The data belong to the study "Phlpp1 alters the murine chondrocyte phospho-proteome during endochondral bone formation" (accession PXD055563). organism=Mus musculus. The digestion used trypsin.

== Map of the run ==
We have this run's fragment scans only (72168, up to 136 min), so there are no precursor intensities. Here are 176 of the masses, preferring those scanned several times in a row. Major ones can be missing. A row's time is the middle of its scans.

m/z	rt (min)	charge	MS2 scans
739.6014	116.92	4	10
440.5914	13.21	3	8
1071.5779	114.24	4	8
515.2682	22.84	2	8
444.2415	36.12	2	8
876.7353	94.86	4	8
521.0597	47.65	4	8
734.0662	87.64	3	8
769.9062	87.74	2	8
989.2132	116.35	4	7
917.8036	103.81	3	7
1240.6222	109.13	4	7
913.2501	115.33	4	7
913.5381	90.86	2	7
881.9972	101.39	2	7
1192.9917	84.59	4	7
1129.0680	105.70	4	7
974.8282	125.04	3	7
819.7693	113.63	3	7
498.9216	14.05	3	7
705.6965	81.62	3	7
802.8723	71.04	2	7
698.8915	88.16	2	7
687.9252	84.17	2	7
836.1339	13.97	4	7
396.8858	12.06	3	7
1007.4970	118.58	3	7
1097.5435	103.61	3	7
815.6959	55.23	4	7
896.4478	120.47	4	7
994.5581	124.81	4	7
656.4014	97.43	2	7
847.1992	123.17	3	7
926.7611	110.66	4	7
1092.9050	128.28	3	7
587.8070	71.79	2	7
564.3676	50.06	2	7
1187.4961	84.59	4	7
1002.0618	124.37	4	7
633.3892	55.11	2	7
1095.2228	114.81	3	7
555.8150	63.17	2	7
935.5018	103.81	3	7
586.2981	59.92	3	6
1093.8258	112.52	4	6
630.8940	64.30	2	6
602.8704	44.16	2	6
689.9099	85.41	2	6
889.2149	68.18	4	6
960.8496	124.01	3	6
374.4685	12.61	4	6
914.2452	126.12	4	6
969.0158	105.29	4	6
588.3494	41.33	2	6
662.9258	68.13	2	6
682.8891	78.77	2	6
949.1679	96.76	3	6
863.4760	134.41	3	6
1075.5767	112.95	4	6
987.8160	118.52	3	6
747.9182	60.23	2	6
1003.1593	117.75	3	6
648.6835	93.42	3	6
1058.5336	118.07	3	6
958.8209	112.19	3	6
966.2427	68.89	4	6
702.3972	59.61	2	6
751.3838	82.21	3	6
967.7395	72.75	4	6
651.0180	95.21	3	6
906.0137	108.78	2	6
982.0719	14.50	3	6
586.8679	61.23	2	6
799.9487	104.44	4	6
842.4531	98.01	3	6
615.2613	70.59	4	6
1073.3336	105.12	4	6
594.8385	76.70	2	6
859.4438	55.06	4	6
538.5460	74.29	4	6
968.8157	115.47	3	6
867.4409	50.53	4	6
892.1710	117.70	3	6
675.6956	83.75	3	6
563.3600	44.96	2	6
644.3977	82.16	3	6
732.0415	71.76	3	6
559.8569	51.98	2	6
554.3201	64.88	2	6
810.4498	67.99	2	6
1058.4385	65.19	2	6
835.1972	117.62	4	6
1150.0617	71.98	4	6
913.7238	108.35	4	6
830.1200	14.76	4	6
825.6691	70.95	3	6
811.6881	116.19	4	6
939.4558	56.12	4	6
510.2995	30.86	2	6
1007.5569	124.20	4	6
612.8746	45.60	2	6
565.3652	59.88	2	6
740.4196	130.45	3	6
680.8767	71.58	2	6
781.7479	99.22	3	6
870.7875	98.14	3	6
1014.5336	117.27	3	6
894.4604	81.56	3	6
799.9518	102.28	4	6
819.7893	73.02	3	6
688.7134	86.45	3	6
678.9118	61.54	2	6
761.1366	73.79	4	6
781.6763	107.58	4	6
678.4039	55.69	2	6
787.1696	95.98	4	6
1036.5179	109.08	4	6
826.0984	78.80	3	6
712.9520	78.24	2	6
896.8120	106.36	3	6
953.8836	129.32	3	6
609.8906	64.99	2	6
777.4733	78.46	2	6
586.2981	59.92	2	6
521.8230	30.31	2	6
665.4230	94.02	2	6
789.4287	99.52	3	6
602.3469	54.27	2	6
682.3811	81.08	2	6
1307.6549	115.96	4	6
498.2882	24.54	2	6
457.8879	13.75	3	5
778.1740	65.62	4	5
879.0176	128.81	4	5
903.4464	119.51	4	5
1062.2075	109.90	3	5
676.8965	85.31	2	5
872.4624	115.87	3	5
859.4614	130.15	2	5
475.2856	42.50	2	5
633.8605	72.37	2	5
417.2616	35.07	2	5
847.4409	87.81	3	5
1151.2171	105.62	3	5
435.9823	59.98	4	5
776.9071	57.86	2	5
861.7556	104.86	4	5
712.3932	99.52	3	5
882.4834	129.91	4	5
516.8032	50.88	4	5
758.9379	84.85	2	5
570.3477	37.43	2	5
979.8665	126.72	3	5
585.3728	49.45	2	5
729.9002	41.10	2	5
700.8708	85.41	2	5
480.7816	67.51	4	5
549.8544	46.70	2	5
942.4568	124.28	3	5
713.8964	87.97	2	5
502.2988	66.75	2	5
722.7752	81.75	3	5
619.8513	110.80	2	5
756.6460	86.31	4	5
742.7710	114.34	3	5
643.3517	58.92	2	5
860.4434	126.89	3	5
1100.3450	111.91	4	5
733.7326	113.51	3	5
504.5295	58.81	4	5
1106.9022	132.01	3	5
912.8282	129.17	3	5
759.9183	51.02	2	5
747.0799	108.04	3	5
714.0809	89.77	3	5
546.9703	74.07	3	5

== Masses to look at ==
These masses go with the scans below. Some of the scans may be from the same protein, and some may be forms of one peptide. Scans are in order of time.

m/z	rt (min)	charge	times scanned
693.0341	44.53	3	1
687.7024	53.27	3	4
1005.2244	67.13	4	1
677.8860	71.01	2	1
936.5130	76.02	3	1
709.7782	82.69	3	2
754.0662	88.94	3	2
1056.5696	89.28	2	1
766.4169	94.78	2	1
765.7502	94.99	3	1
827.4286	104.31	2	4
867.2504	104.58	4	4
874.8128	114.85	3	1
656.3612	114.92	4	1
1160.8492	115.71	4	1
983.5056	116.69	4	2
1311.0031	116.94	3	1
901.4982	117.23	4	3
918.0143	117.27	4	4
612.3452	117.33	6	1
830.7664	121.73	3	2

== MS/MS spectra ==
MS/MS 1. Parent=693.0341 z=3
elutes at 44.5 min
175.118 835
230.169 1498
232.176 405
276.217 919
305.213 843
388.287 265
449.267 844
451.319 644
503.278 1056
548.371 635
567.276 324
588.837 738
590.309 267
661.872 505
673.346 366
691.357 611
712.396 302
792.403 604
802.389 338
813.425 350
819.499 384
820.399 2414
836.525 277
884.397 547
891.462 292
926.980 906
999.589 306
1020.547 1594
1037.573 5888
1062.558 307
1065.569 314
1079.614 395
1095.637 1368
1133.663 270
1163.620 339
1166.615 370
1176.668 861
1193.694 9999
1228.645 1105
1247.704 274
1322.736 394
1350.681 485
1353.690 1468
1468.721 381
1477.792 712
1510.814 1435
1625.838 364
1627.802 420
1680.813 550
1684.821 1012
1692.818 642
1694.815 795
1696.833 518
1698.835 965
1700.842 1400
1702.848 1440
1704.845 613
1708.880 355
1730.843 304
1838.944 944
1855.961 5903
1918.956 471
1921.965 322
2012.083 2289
Suggested sequence: [+304.2071]-M[+15.9949]DSTEPPYSQK[+304.2071]R[+14.0157] (0.35)
Protein: Elongation factor 1-alpha 1 (Eef1a1, P10126), if the peptide is right
Annotation:
intact tag	305.213
b2-CH4SO	503.278
b2	567.276
y7-NH3^2	588.837
b3-CH4SO	590.309
y8^2	661.872
b4-CH4SO	691.357
y9^2	712.396
y11^2	813.425
y4-NH3	819.499
b5-CH4SO	820.399
y4	836.525
b5	884.397
y5	999.589
y6-NH3	1079.614
y7-NH3	1176.668
y7	1193.694
y8	1322.736
y10	1510.814
y11	1625.838

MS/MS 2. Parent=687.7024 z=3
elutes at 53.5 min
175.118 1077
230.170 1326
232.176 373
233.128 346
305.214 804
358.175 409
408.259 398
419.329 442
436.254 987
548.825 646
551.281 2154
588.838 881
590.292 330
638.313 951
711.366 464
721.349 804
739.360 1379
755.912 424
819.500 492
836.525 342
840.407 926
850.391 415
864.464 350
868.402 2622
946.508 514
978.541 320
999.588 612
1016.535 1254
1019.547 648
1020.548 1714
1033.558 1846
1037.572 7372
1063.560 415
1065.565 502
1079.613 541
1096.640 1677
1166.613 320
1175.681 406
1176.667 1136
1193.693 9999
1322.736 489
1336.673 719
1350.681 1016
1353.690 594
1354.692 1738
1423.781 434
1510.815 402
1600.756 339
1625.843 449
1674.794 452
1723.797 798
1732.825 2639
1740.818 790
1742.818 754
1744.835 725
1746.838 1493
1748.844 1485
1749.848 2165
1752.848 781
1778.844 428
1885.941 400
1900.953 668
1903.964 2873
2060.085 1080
Suggested sequence: [+304.2071]-MDSTEPPYSQK[+304.2071]R[+14.0157] (0.35)
Protein: Elongation factor 1-alpha 1 (Eef1a1, P10126), if the peptide is right
Annotation:
intact tag	305.214
int. PPY	358.175
a1	408.259
b1	436.254
y6^2	548.825
b2	551.281
y7-NH3^2	588.838
b3	638.313
a4	711.366
b4-H2O	721.349
b4	739.360
y10^2	755.912
y4-NH3	819.500
y4	836.525
a5	840.407
b5-H2O	850.391
b5	868.402
y5	999.588
y6-NH3	1079.613
y6	1096.640
y7-H2O	1175.681
y7-NH3	1176.667
y7	1193.693
y8	1322.736
y9	1423.781
y10	1510.815
y11	1625.843

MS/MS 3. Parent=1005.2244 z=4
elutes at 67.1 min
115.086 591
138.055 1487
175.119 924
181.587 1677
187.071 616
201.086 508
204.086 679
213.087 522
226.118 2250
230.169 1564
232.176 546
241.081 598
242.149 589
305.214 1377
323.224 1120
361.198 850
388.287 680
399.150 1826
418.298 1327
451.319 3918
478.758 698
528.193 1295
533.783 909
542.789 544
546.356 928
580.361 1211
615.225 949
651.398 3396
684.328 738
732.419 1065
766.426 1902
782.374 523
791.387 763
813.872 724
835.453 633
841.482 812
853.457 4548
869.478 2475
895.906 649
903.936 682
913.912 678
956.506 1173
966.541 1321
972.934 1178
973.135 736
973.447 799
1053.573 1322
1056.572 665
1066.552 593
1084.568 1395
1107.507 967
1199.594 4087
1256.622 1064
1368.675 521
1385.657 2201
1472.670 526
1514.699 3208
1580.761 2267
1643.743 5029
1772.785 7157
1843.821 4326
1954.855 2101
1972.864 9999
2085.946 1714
Suggested sequence: [+304.2071]-LQGEHSQNGEEEEAEIQPQPDGEESISDAEK[+304.2071] (0.99)
Protein: RILP-like protein 1 (Rilpl1, Q9JJC6)
Annotation:
intact tag	305.214
int. PDGE	399.150
b1	418.298
y1	451.319
b6^2	478.758
int. PDGEE	528.193
b7-H2O^2	533.783
b7^2	542.789
b2	546.356
y2	580.361
int. PDGEES	615.225
y3	651.398
b10-NH3^2	684.328
b4	732.419
y4	766.426
y12-NH3^2	782.374
y5-H2O	835.453
a5	841.482
y5	853.457
b5	869.478
b6	956.506
y6	966.541
y7	1053.573
a7	1056.572
b7-H2O	1066.552
b7	1084.568
y10	1368.675
y12	1580.761
y27^2	1643.743
b15-NH3	1954.855

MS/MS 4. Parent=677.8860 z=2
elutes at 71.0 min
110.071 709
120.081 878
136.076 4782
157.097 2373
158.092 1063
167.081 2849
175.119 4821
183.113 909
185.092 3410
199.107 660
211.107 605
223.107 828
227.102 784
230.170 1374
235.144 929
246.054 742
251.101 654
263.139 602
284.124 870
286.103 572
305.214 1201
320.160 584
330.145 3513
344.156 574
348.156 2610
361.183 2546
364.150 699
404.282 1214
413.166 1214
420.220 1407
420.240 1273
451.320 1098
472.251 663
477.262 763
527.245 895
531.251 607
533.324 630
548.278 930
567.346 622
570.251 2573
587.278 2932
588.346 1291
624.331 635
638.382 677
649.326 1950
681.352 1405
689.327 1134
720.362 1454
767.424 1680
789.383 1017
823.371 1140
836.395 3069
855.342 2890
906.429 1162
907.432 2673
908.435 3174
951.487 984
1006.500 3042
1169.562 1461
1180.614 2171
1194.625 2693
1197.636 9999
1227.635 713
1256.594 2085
Suggested sequence: [+304.2071]-VYAEVNSLR (0.99)
Protein: Casein kinase II subunit alpha' (Csnk2a2, O54833)
Annotation:
Y immonium	136.076
y1-NH3	158.092
y1	175.119
intact tag	305.214
b1	404.282
y4-NH3	472.251
b2	567.346
y5	588.346
b3	638.382
b4	767.424
y8	951.487

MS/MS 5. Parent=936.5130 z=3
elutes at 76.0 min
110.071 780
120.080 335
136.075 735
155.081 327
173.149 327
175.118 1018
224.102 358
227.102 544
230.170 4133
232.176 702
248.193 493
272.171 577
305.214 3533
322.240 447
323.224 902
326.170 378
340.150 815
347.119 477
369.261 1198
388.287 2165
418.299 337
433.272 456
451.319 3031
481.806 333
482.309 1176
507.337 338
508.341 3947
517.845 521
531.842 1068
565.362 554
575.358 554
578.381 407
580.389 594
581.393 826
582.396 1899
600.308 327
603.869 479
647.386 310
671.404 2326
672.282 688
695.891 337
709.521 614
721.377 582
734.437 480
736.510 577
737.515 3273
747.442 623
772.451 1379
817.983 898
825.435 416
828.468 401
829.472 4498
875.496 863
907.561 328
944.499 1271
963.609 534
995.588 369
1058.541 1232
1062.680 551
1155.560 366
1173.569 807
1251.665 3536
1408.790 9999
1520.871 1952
Suggested sequence: [+304.2071]-K[+304.2071]PEVSGSDILDNN[+0.9840]GTYGK[+304.2071] (0.99)
Protein: Protein kinase C delta type (Prkcd, P28867)
Annotation:
Y immonium	136.075
int. PE	227.102
intact tag	305.214
int. PEV	326.170
int. SGSD	347.119
b1^2	369.261
y1	451.319
b3^2	482.309
y2	508.341
b4^2	531.842
b5^2	575.358
b6^2	603.869
b7^2	647.386
y3	671.404
b8-H2O^2	695.891
a1	709.521
b1	737.515
y4	772.451
b10^2	817.983
y5	829.472
b11^2	875.496
y6	944.499
b3	963.609
y7	1058.541
b4	1062.680
y8-H2O	1155.560
y8	1173.569
b8	1408.790

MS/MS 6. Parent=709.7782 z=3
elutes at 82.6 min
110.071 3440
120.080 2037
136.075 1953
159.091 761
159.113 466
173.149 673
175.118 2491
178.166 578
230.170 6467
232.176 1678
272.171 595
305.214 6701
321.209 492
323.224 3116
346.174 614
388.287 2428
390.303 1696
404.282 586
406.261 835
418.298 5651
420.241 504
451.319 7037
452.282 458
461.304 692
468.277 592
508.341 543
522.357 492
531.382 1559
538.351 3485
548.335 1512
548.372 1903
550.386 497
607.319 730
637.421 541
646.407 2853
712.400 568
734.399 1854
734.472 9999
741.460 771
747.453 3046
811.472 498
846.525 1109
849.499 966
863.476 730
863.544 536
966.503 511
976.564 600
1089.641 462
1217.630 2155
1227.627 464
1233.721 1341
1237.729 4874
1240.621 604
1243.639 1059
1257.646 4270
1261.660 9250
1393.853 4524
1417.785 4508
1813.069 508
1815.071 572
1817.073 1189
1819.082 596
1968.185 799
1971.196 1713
Suggested sequence: [+304.2071]-LIDTVK[+304.2071]DPVSK[+304.2071] (0.99)
Protein: Casein kinase II subunit alpha' (Csnk2a2, O54833)
Annotation:
intact tag	305.214
a1	390.303
b1	418.298
y1	451.319
b2	531.382
y2	538.351
y3	637.421
b3	646.407
y4	734.472
y8^2	741.460
b4	747.453
b5	846.525
y5	849.499
b7	1393.853

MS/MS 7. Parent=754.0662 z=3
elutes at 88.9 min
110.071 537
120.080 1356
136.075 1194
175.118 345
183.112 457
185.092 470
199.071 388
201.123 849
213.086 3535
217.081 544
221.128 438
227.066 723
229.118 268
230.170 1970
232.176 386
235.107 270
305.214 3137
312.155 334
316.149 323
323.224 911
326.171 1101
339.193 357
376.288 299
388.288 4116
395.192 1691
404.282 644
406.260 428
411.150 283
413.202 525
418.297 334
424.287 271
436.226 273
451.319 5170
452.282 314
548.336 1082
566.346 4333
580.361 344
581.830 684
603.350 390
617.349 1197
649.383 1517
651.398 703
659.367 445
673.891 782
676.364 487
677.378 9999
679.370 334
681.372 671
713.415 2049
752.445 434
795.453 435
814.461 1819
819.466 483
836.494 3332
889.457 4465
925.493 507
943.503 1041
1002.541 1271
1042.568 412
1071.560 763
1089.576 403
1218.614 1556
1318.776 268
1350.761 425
Suggested sequence: [+42.0106]-SDK[+304.2071]PDLSEVETFDK[+304.2071] (0.99)
Protein: Thymosin beta 15b like (Tmsb15l, Q8C0W0)
Annotation:
F immonium	120.080
int. LS-H2O	183.112
int. PD-CO	185.092
int. LS	201.123
int. PD	213.086
a2	217.081
b2-H2O	227.066
int. DL	229.118
intact tag	305.214
int. DLS	316.149
int. PDL	326.171
b3^2	339.193
int. PDLS	413.202
b5-H2O^2	436.226
y1	451.319
y2-H2O	548.336
y2	566.346
a3	649.383
b3-H2O	659.367
b3	677.378
y3	713.415
y4	814.461
b5	889.457
y5-H2O	925.493
y5	943.503
b6	1002.541
y6	1042.568
b7-H2O	1071.560
b7	1089.576
b8	1218.614

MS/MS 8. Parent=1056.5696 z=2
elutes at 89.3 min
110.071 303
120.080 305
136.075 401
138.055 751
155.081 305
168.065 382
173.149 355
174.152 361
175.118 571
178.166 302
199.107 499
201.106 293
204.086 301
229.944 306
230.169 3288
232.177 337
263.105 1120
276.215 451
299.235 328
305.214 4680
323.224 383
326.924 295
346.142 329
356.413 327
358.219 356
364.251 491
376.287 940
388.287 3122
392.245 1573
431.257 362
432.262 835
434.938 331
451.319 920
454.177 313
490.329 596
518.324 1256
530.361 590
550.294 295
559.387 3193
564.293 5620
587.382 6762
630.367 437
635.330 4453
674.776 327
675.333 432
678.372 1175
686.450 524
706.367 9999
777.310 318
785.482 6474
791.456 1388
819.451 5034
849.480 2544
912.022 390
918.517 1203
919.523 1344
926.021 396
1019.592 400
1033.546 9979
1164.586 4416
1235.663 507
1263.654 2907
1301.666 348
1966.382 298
Suggested sequence: [+304.2071]-SGDAAIVDMVPGK[+304.2071]P[+15.9949]M (0.75) / [+304.2071]-SGDAAIVDMVP[+15.9949]GK[+304.2071]PM (0.25)
The peaks do not settle the modification site.
Protein: Elongation factor 1-alpha 1 (Eef1a1, P10126)
Annotation, taking the likeliest candidate:
int. PG	155.081
y2	263.105
intact tag	305.214
int. VDM	346.142
a1	364.251
b1	392.245
b2-H2O	431.257
int. GK[+304.2071]	490.329
b3	564.293
int. PGK[+304.2071]	587.382
b4	635.330
a5	678.372
int. VPGK[+304.2071]	686.450
b5	706.367
a6	791.456
b6	819.451
y5	849.480
b7	918.517
b7+i	919.523
b8	1033.546
b9	1164.586
a10	1235.663
b10	1263.654

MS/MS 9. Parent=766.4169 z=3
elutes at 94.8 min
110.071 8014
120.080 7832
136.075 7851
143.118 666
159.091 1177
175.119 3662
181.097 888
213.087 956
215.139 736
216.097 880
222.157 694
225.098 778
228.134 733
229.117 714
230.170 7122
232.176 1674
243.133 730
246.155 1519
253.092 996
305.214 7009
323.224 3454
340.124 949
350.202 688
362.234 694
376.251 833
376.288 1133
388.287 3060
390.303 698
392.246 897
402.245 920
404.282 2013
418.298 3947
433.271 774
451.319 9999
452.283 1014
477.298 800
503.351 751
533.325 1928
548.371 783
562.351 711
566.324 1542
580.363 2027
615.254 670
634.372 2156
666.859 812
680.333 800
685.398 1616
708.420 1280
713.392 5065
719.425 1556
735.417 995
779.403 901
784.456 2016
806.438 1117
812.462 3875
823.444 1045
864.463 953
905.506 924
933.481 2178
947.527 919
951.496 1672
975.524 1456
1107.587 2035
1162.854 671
Suggested sequence: [+304.2071]-LDTTESVGIYQGFEK[+304.2071] with an M+2 precursor (0.95)
Protein: Protein kinase C delta type (Prkcd, P28867)
Annotation:
F immonium	120.080
Y immonium	136.075
intact tag	305.214
a1	390.303
b1	418.298
y1	451.319
b2	533.325
y2-H2O	562.351
y2	580.363
b3	634.372
b4	735.417
y4	784.456
b5	864.463
b6-H2O	933.481
b6	951.496
b8	1107.587

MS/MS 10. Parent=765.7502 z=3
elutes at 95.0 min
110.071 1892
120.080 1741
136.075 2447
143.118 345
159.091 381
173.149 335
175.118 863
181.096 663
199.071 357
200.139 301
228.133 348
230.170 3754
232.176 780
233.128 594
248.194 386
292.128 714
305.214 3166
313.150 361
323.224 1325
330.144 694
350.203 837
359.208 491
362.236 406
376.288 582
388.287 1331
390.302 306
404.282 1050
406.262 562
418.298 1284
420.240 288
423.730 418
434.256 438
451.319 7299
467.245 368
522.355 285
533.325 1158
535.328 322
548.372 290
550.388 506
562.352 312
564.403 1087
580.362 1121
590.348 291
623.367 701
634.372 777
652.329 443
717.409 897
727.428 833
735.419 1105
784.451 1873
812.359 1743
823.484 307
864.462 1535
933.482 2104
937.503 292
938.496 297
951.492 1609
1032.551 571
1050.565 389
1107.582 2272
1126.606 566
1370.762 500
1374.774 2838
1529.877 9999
Suggested sequence: [+304.2071]-LDTTESVGIYQGFEK[+304.2071] (0.99)
Protein: Protein kinase C delta type (Prkcd, P28867)
Annotation:
F immonium	120.080
Y immonium	136.075
intact tag	305.214
a1	390.302
b1	418.298
y1	451.319
b2	533.325
y2-H2O	562.352
y2	580.362
b3	634.372
b4-H2O	717.409
y3	727.428
b4	735.419
y4	784.451
b5	864.462
b6-H2O	933.482
b6	951.492
b7-H2O	1032.551
b7	1050.565
b8	1107.582

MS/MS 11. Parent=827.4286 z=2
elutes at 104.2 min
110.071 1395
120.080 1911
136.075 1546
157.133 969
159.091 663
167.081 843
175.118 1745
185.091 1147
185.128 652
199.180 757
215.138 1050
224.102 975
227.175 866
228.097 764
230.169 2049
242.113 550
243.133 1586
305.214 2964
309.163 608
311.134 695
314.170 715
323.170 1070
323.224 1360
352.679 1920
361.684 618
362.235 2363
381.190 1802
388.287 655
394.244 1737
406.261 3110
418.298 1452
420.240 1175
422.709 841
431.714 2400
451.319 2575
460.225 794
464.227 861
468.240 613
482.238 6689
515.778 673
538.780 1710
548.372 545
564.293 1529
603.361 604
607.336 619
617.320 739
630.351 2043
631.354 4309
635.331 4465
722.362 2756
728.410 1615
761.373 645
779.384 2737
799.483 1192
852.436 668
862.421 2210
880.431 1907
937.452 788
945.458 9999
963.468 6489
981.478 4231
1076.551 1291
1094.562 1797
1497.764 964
Suggested sequence: [+304.2071]-DGSASGTTLLEALD (0.99)
Protein: Elongation factor 1-alpha 1 (Eef1a1, P10126)
Annotation:
intact tag	305.214
int. LEA	314.170
b1	420.240
b3	564.293
a4	607.336
b4-H2O	617.320
b4	635.331
b5	722.362
b6-H2O	761.373
b6	779.384
a7	852.436
b7-H2O	862.421
b7	880.431
b8-H2O	963.468
b8	981.478
b9-H2O	1076.551
b9	1094.562

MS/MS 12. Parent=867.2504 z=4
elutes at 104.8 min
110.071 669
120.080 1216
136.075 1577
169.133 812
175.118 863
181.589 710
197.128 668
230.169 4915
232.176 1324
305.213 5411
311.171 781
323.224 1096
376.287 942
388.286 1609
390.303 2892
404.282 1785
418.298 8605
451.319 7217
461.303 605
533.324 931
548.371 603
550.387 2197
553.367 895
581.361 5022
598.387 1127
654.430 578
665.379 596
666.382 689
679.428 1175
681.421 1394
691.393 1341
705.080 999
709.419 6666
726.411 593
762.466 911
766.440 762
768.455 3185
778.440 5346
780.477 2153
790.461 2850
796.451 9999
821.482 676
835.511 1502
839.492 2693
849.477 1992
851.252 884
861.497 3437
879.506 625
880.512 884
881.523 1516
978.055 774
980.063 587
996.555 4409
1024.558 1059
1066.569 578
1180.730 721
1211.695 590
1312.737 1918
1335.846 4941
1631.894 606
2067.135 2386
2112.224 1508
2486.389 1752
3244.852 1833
Suggested sequence: unassigned

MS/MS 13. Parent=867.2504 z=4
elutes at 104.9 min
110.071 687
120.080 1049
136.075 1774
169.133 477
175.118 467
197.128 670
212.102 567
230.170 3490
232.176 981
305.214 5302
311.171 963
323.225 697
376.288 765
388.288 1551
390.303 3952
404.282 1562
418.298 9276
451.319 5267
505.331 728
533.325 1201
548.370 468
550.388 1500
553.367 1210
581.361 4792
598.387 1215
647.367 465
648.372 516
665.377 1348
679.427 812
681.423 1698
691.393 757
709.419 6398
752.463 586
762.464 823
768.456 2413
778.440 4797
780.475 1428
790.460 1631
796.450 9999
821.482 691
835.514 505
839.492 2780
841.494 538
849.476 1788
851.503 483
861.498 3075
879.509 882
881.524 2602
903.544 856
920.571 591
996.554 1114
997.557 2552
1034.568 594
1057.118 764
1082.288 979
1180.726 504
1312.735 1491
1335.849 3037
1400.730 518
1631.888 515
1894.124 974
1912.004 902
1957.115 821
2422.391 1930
Suggested sequence: no reliable match

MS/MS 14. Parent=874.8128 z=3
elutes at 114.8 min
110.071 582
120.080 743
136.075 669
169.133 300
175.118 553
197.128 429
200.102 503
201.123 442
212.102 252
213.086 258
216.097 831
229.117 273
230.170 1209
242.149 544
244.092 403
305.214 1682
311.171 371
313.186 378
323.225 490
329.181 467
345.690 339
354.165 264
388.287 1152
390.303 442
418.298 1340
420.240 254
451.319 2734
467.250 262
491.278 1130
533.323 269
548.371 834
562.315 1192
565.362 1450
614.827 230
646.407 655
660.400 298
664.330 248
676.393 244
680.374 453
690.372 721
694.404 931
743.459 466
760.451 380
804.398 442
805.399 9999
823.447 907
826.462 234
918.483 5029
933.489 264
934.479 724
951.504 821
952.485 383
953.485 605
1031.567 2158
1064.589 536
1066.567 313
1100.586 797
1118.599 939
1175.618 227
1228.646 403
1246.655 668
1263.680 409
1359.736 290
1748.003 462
Suggested sequence: [+304.2071]-GEAQDLLSQIAQLQEENK[+304.2071] (0.99)
Protein: RILP-like protein 1 (Rilpl1, Q9JJC6)
Annotation:
int. AQ	200.102
int. LS	201.123
int. SQ	216.097
int. DL	229.117
int. QI	242.149
int. QD	244.092
intact tag	305.214
int. LSQ-H2O	311.171
int. QIA	313.186
int. LSQ	329.181
y1	451.319
y5-H2O^2	467.250
b2	491.278
b3	562.315
y2	565.362
y3-H2O	676.393
y9-NH3^2	680.374
b4	690.372
y3	694.404
b5	805.399
y4	823.447
b6	918.483
y5-H2O	933.489
y5-NH3	934.479
y5	951.504
b7	1031.567
y6	1064.589
b8-H2O	1100.586
b8	1118.599
y7-NH3	1175.618
b9-H2O	1228.646
b9	1246.655
y8	1263.680
b10	1359.736

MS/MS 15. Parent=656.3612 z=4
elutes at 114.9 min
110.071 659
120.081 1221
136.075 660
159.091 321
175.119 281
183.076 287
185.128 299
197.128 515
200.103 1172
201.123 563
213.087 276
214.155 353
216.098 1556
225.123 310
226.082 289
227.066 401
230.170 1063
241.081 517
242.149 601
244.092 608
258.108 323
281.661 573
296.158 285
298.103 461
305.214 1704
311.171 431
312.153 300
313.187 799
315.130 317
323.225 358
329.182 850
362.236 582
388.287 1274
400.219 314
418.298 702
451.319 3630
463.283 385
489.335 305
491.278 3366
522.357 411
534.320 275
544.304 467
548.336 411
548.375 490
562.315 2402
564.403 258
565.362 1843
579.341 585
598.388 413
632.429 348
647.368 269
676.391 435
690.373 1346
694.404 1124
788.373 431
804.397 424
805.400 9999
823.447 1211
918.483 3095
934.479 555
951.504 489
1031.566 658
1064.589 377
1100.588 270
The same neutral mass as scan 14, in a different charge state and at about the same time. Recurring here: scan 14's b6, b7, y1, y2, y3, y4, y5 and y6.
Suggested sequence: [+304.2071]-GEAQDLLSQIAQLQEENK[+304.2071] (0.99)
Protein: RILP-like protein 1 (Rilpl1, Q9JJC6)
Annotation:
int. IA	185.128
int. AQ	200.103
int. LS	201.123
int. QI-CO	214.155
int. SQ	216.098
int. QI	242.149
int. QD	244.092
int. QE	258.108
intact tag	305.214
int. LSQ-H2O	311.171
int. QIA	313.187
int. AQD	315.130
int. LSQ	329.182
b1	362.236
int. SQIA	400.219
y1	451.319
a2	463.283
b2	491.278
a3	534.320
b3-H2O	544.304
y2-NH3	548.336
b3	562.315
y2	565.362
y3-H2O	676.391
b4	690.373
y3	694.404
b5-NH3	788.373
b5	805.400
y4	823.447
b6	918.483
y5-NH3	934.479
y5	951.504
b7	1031.566
y6	1064.589
b8-H2O	1100.588

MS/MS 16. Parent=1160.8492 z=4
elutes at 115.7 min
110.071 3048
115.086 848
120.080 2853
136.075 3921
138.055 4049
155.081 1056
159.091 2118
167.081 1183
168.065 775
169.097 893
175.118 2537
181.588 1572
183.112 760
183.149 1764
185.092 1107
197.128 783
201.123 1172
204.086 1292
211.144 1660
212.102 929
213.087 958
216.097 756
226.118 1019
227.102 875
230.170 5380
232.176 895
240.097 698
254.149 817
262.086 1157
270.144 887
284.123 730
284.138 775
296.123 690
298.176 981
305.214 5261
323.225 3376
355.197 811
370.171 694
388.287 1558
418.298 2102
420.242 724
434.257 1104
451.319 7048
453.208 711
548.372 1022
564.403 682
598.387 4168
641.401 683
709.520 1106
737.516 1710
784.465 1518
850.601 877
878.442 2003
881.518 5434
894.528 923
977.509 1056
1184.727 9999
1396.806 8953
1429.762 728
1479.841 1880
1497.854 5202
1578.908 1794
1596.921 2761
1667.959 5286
Suggested sequence: [+304.2071]-K[+304.2071]IGYNPDTVAFVPISGWNGDNM[+15.9949]LEPSANM[+15.9949]PWFK[+304.2071] (0.90)
Protein: Elongation factor 1-alpha 1 (Eef1a1, P10126)
Annotation:
F immonium	120.080
Y immonium	136.075
W immonium	159.091
int. PS-H2O	167.081
int. TV-H2O	183.112
int. PI-CO	183.149
int. PS	185.092
int. VP	197.128
int. TV	201.123
int. PI	211.144
int. NP	212.102
int. PD	213.087
int. EP	227.102
int. NM[+15.9949]	262.086
int. PW	284.138
int. PIS	298.176
intact tag	305.214
int. PISG	355.197
int. PSAN	370.171
y1	451.319
y2	598.387
a1	709.520
b1	737.516
y3	784.465
b2	850.601
y4	881.518
b5	1184.727
b7	1396.806
b8-H2O	1479.841
b8	1497.854
b9-H2O	1578.908
b9	1596.921
b10	1667.959

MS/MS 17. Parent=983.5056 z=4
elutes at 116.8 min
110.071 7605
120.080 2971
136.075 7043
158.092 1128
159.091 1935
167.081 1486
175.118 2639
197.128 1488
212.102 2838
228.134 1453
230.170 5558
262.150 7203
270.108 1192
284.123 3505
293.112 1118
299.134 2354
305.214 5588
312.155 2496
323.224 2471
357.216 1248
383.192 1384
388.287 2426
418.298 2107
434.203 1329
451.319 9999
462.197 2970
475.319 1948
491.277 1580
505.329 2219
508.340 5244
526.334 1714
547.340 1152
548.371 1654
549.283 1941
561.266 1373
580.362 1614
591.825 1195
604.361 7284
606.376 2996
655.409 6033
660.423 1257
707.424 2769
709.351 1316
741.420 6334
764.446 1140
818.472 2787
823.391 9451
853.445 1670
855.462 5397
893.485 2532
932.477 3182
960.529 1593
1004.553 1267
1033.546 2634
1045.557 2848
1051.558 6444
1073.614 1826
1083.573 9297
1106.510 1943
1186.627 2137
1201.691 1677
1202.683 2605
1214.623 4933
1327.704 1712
Suggested sequence: [+304.2071]-SLTTGETGYIPSNYVAPVDSIQAEEWYFGK[+304.2071] (0.90)
Protein: Tyrosine-protein kinase Fyn (Fyn, P39688)
Annotation:
F immonium	120.080
Y immonium	136.075
W immonium	159.091
int. PSN	299.134
intact tag	305.214
int. PVD	312.155
int. APVD	383.192
y1	451.319
int. PSNY	462.197
b2	505.329
y2	508.340
int. PSNYV	561.266
b3	606.376
y3	655.409
b4	707.424
b5	764.446
y4	818.472
b6	893.485
y5	1004.553
b8-H2O	1033.546
b8	1051.558
a9	1186.627
b9	1214.623
b10	1327.704

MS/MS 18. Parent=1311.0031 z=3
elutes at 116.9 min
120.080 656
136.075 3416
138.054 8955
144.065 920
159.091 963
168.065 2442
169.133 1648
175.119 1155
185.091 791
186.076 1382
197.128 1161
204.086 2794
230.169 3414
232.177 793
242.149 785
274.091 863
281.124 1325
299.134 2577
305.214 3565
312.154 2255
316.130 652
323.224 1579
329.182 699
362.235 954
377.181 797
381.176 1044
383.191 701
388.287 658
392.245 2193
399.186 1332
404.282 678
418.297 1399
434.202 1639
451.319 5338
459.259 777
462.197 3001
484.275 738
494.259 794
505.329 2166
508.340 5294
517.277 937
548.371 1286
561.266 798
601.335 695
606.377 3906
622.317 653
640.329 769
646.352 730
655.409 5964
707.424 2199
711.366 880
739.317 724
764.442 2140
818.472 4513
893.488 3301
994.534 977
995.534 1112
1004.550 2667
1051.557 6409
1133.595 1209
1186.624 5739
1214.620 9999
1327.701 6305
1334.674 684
Same neutral mass as scan 17, at another charge and at about the same time. Shared peaks include scan 17's b8, b9, b10, y1, y2, y3, y4 and y5.
Suggested sequence: [+304.2071]-SLTTGETGYIPSNYVAPVDSIQAEEWYFGK[+304.2071] (0.99)
Protein: Tyrosine-protein kinase Fyn (Fyn, P39688)
Annotation:
F immonium	120.080
Y immonium	136.075
W immonium	159.091
int. PV-CO	169.133
int. PS	185.091
int. PV	197.128
int. IQ	242.149
int. PSN-H2O	281.124
int. PSN	299.134
intact tag	305.214
int. PVD	312.154
int. EW	316.130
int. SIQ	329.182
int. NYV	377.181
int. APVD	383.191
b1	392.245
int. PVDS	399.186
y1	451.319
int. PSNY	462.197
b2	505.329
y2	508.340
int. PSNYV	561.266
b3	606.377
int. PVDSIQ	640.329
y3	655.409
b4	707.424
b5	764.442
y4	818.472
b6	893.488
b7	994.534
b7+i	995.534
y5	1004.550
b8	1051.557
y6	1133.595
a9	1186.624
b9	1214.620
b10	1327.701

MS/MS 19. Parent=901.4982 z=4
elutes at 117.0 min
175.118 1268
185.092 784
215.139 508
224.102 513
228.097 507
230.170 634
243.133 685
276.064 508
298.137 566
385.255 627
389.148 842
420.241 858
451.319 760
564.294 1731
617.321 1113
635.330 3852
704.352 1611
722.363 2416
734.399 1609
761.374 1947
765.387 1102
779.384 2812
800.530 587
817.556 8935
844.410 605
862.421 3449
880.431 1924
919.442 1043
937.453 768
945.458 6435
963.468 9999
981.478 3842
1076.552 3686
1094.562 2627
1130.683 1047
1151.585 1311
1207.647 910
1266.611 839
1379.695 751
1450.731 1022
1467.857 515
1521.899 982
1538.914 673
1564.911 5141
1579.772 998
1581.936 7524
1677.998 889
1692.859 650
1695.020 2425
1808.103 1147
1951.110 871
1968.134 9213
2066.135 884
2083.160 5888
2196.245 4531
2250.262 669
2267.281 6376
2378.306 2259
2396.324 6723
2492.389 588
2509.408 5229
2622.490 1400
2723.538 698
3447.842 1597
Compared with scan 11, this peptide measures about 1949.12 Da heavier. Recurring here: that scan's b1, b3, b4, b5, b6, b7, b8 and b9.
Suggested sequence: [+304.2071]-DGSASGTTLLEALDC[+57.0215]ILPPTRPTDK[+304.2071]PLR (0.99)
Protein: Elongation factor 1-alpha 1 (Eef1a1, P10126)
Annotation:
y1	175.118
int. TL	215.139
int. LE	243.133
int. DC[+57.0215]	276.064
y3	385.255
int. LDC[+57.0215]	389.148
b1	420.241
b3	564.294
b4-H2O	617.321
b4	635.330
b5-H2O	704.352
b5	722.363
b6-H2O	761.374
b6	779.384
y4-NH3	800.530
y4	817.556
b7-H2O	862.421
b7	880.431
b8-H2O	963.468
b8	981.478
b9-H2O	1076.552
b9	1094.562
y7	1130.683
b10	1207.647
y10-NH3	1467.857
y11-NH3	1564.911
y11	1581.936
y12-NH3	1677.998
y12	1695.020
y13	1808.103
y14-NH3	1951.110
y14	1968.134
y15-NH3	2066.135
y15	2083.160
y16	2196.245
y17-NH3	2250.262
y17	2267.281
y18-H2O	2378.306
y18	2396.324
y19-NH3	2492.389
y19	2509.408
y20	2622.490
y21	2723.538

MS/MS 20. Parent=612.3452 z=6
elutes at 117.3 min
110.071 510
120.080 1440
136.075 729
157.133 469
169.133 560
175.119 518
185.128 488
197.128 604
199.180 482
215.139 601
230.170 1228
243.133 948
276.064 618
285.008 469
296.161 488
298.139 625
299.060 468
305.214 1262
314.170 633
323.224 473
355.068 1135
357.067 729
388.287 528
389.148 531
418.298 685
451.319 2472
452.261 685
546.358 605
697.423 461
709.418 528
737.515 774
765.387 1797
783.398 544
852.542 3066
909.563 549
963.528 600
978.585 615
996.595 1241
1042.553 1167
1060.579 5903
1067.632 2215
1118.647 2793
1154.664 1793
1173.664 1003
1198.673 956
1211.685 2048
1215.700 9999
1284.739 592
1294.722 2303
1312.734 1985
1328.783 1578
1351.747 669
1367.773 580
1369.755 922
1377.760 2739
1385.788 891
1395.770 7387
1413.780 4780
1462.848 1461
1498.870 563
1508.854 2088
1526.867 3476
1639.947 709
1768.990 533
Suggested sequence: [+304.2071]-K[+304.2071]DGSASGTTLLEALDC[+57.0215]ILPPTRPTDK[+304.2071] (0.99)
Protein: Elongation factor 1-alpha 1 (Eef1a1, P10126)
Annotation:
int. AL-CO	157.133
int. AL	185.128
int. TL-H2O	197.128
int. TL	215.139
int. LE	243.133
int. DC[+57.0215]	276.064
int. PPT	296.161
intact tag	305.214
int. LEA	314.170
int. LDC[+57.0215]	389.148
y1	451.319
y5-NH3^2	452.261
b1	737.515
b2	852.542
b3	909.563
b4-H2O	978.585
b4	996.595
b5	1067.632
y7	1118.647
b6	1154.664
y8-NH3	1198.673
b7	1211.685
y8	1215.700
a8	1284.739
b8-H2O	1294.722
b8	1312.734
y9	1328.783
a9	1385.788
b9-H2O	1395.770
b9	1413.780
a10	1498.870
b10-H2O	1508.854
b10	1526.867
b11	1639.947
b12	1768.990

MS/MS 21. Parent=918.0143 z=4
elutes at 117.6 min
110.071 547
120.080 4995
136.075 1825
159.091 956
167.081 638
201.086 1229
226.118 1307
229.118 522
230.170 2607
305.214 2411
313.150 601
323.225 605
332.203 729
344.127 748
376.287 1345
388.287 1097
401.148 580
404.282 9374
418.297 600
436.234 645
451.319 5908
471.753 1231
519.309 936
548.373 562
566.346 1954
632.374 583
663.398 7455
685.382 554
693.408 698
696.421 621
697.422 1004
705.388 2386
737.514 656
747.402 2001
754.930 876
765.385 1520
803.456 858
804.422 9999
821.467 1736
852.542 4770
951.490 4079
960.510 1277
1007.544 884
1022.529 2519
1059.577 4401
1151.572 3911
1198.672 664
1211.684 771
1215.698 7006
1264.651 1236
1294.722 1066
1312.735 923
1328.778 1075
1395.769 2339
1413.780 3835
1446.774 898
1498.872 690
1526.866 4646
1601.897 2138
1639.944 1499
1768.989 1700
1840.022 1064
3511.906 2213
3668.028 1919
The same neutral mass as scan 20, in a different charge state and at about the same time. Shared peaks include scan 20's b8, b9, b10, b11, b12, y1, y8 and y9.
Suggested sequence: [+304.2071]-K[+304.2071]DGSASGTTLLEALDC[+57.0215]ILPPTRPTDK[+304.2071] (0.80) / [+304.2071]-K[+304.2071]DGSASGTTLLEALDC[+57.0215]ILPPTRTPDK[+304.2071] (0.20)
Two adjacent residues could be the other way round.
Protein: Elongation factor 1-alpha 1 (Eef1a1, P10126), if the peptide is right
Annotation, taking the likeliest candidate:
intact tag	305.214
y1	451.319
y2	566.346
b1	737.514
b10-H2O^2	754.930
b2	852.542
y8-NH3	1198.672
b7	1211.684
y8	1215.698
b8-H2O	1294.722
b8	1312.735
y9	1328.778
b9-H2O	1395.769
b9	1413.780
a10	1498.872
b10	1526.866
y11	1601.897
b11	1639.944
b12	1768.989
b13	1840.022

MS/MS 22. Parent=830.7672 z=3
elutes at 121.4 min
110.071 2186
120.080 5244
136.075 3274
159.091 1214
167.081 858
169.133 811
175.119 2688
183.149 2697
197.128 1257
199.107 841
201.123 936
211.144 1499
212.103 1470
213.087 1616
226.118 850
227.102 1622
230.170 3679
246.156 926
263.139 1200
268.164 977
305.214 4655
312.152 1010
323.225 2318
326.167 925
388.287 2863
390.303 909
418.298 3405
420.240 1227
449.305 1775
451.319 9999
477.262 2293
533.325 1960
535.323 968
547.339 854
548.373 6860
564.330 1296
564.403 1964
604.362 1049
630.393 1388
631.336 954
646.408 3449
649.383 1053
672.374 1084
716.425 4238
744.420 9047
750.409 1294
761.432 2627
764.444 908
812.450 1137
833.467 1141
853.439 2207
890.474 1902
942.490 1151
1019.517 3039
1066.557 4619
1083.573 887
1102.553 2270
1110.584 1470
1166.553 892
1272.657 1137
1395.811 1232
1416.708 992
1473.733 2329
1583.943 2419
Suggested sequence: [+304.2071]-GNGPLPLGGSGLM[+15.9949]EEMSALLAR (0.75)
Protein: Protein enabled homolog (Enah, Q03173), if the peptide is right
Annotation:
y1	175.119
y2	246.156
intact tag	305.214
y6	630.393
y7	761.432
y8	890.474
y9	1019.517
y10-CH4SO	1102.553
y10	1166.553
y12-CH4SO	1272.657
y14-CH4SO	1416.708
y15-CH4SO	1473.733

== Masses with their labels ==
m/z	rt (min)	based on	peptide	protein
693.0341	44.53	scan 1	[+304.2071]-M[+15.9949]DSTEPPYSQK[+304.2071]R[+14.0157] (only a guess)	Eef1a1, if the peptide is right
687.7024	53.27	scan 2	[+304.2071]-MDSTEPPYSQK[+304.2071]R[+14.0157] (only a guess)	Eef1a1, if the peptide is right
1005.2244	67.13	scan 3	[+304.2071]-LQGEHSQNGEEEEAEIQPQPDGEESISDAEK[+304.2071]	Rilpl1
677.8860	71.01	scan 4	[+304.2071]-VYAEVNSLR	Csnk2a2
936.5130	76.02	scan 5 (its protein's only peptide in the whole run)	[+304.2071]-K[+304.2071]PEVSGSDILDNN[+0.9840]GTYGK[+304.2071]	Prkcd (rests on one peptide)
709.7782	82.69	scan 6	[+304.2071]-LIDTVK[+304.2071]DPVSK[+304.2071]	Csnk2a2
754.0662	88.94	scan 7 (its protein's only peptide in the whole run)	[+42.0106]-SDK[+304.2071]PDLSEVETFDK[+304.2071]	Tmsb15l (rests on one peptide)
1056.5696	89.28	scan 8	[+304.2071]-SGDAAIVDMVPGK[+304.2071]P[+15.9949]M (site uncertain)	Eef1a1
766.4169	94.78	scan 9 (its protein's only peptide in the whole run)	[+304.2071]-LDTTESVGIYQGFEK[+304.2071] with an M+2 precursor	Prkcd (rests on one peptide)
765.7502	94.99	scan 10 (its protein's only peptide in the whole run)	[+304.2071]-LDTTESVGIYQGFEK[+304.2071]	Prkcd (rests on one peptide)
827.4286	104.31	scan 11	[+304.2071]-DGSASGTTLLEALD	Eef1a1
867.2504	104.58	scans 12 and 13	unlabelled	-
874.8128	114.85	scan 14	[+304.2071]-GEAQDLLSQIAQLQEENK[+304.2071]	Rilpl1
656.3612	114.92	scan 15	[+304.2071]-GEAQDLLSQIAQLQEENK[+304.2071]	Rilpl1
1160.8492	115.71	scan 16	[+304.2071]-K[+304.2071]IGYNPDTVAFVPISGWNGDNM[+15.9949]LEPSANM[+15.9949]PWFK[+304.2071]	Eef1a1
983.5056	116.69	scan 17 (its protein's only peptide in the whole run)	[+304.2071]-SLTTGETGYIPSNYVAPVDSIQAEEWYFGK[+304.2071]	Fyn (rests on one peptide)
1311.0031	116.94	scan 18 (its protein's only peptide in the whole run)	[+304.2071]-SLTTGETGYIPSNYVAPVDSIQAEEWYFGK[+304.2071]	Fyn (rests on one peptide)
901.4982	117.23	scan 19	[+304.2071]-DGSASGTTLLEALDC[+57.0215]ILPPTRPTDK[+304.2071]PLR	Eef1a1
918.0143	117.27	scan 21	[+304.2071]-K[+304.2071]DGSASGTTLLEALDC[+57.0215]ILPPTRPTDK[+304.2071] (uncertain)	Eef1a1, if the peptide is right
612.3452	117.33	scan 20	[+304.2071]-K[+304.2071]DGSASGTTLLEALDC[+57.0215]ILPPTRPTDK[+304.2071]	Eef1a1
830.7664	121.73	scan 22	[+304.2071]-GNGPLPLGGSGLM[+15.9949]EEMSALLAR (uncertain)	Enah, if the peptide is right

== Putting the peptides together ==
- Scans 3, 14 and 15: 2 peptides of RILP-like protein 1 (Rilpl1, Q9JJC6). These scans cover residues 114-131 and 254-284 of its 406 residues.
- Scans 4 and 6: 2 peptides of Casein kinase II subunit alpha' (Csnk2a2, O54833). These scans cover residues 12-20 and 98-108 of its 350 residues.
- Scans 5, 9 and 10: 2 peptides of Protein kinase C delta type (Prkcd, P28867). These scans cover residues 302-334 of its 674 residues.
- Scans 8, 11, 16, 19 and 20: 5 peptides of Elongation factor 1-alpha 1 (Eef1a1, P10126). These scans cover residues 180-212, 219-247 and 396-410 of its 462 residues. Scans 1, 2 and 21 may belong here too.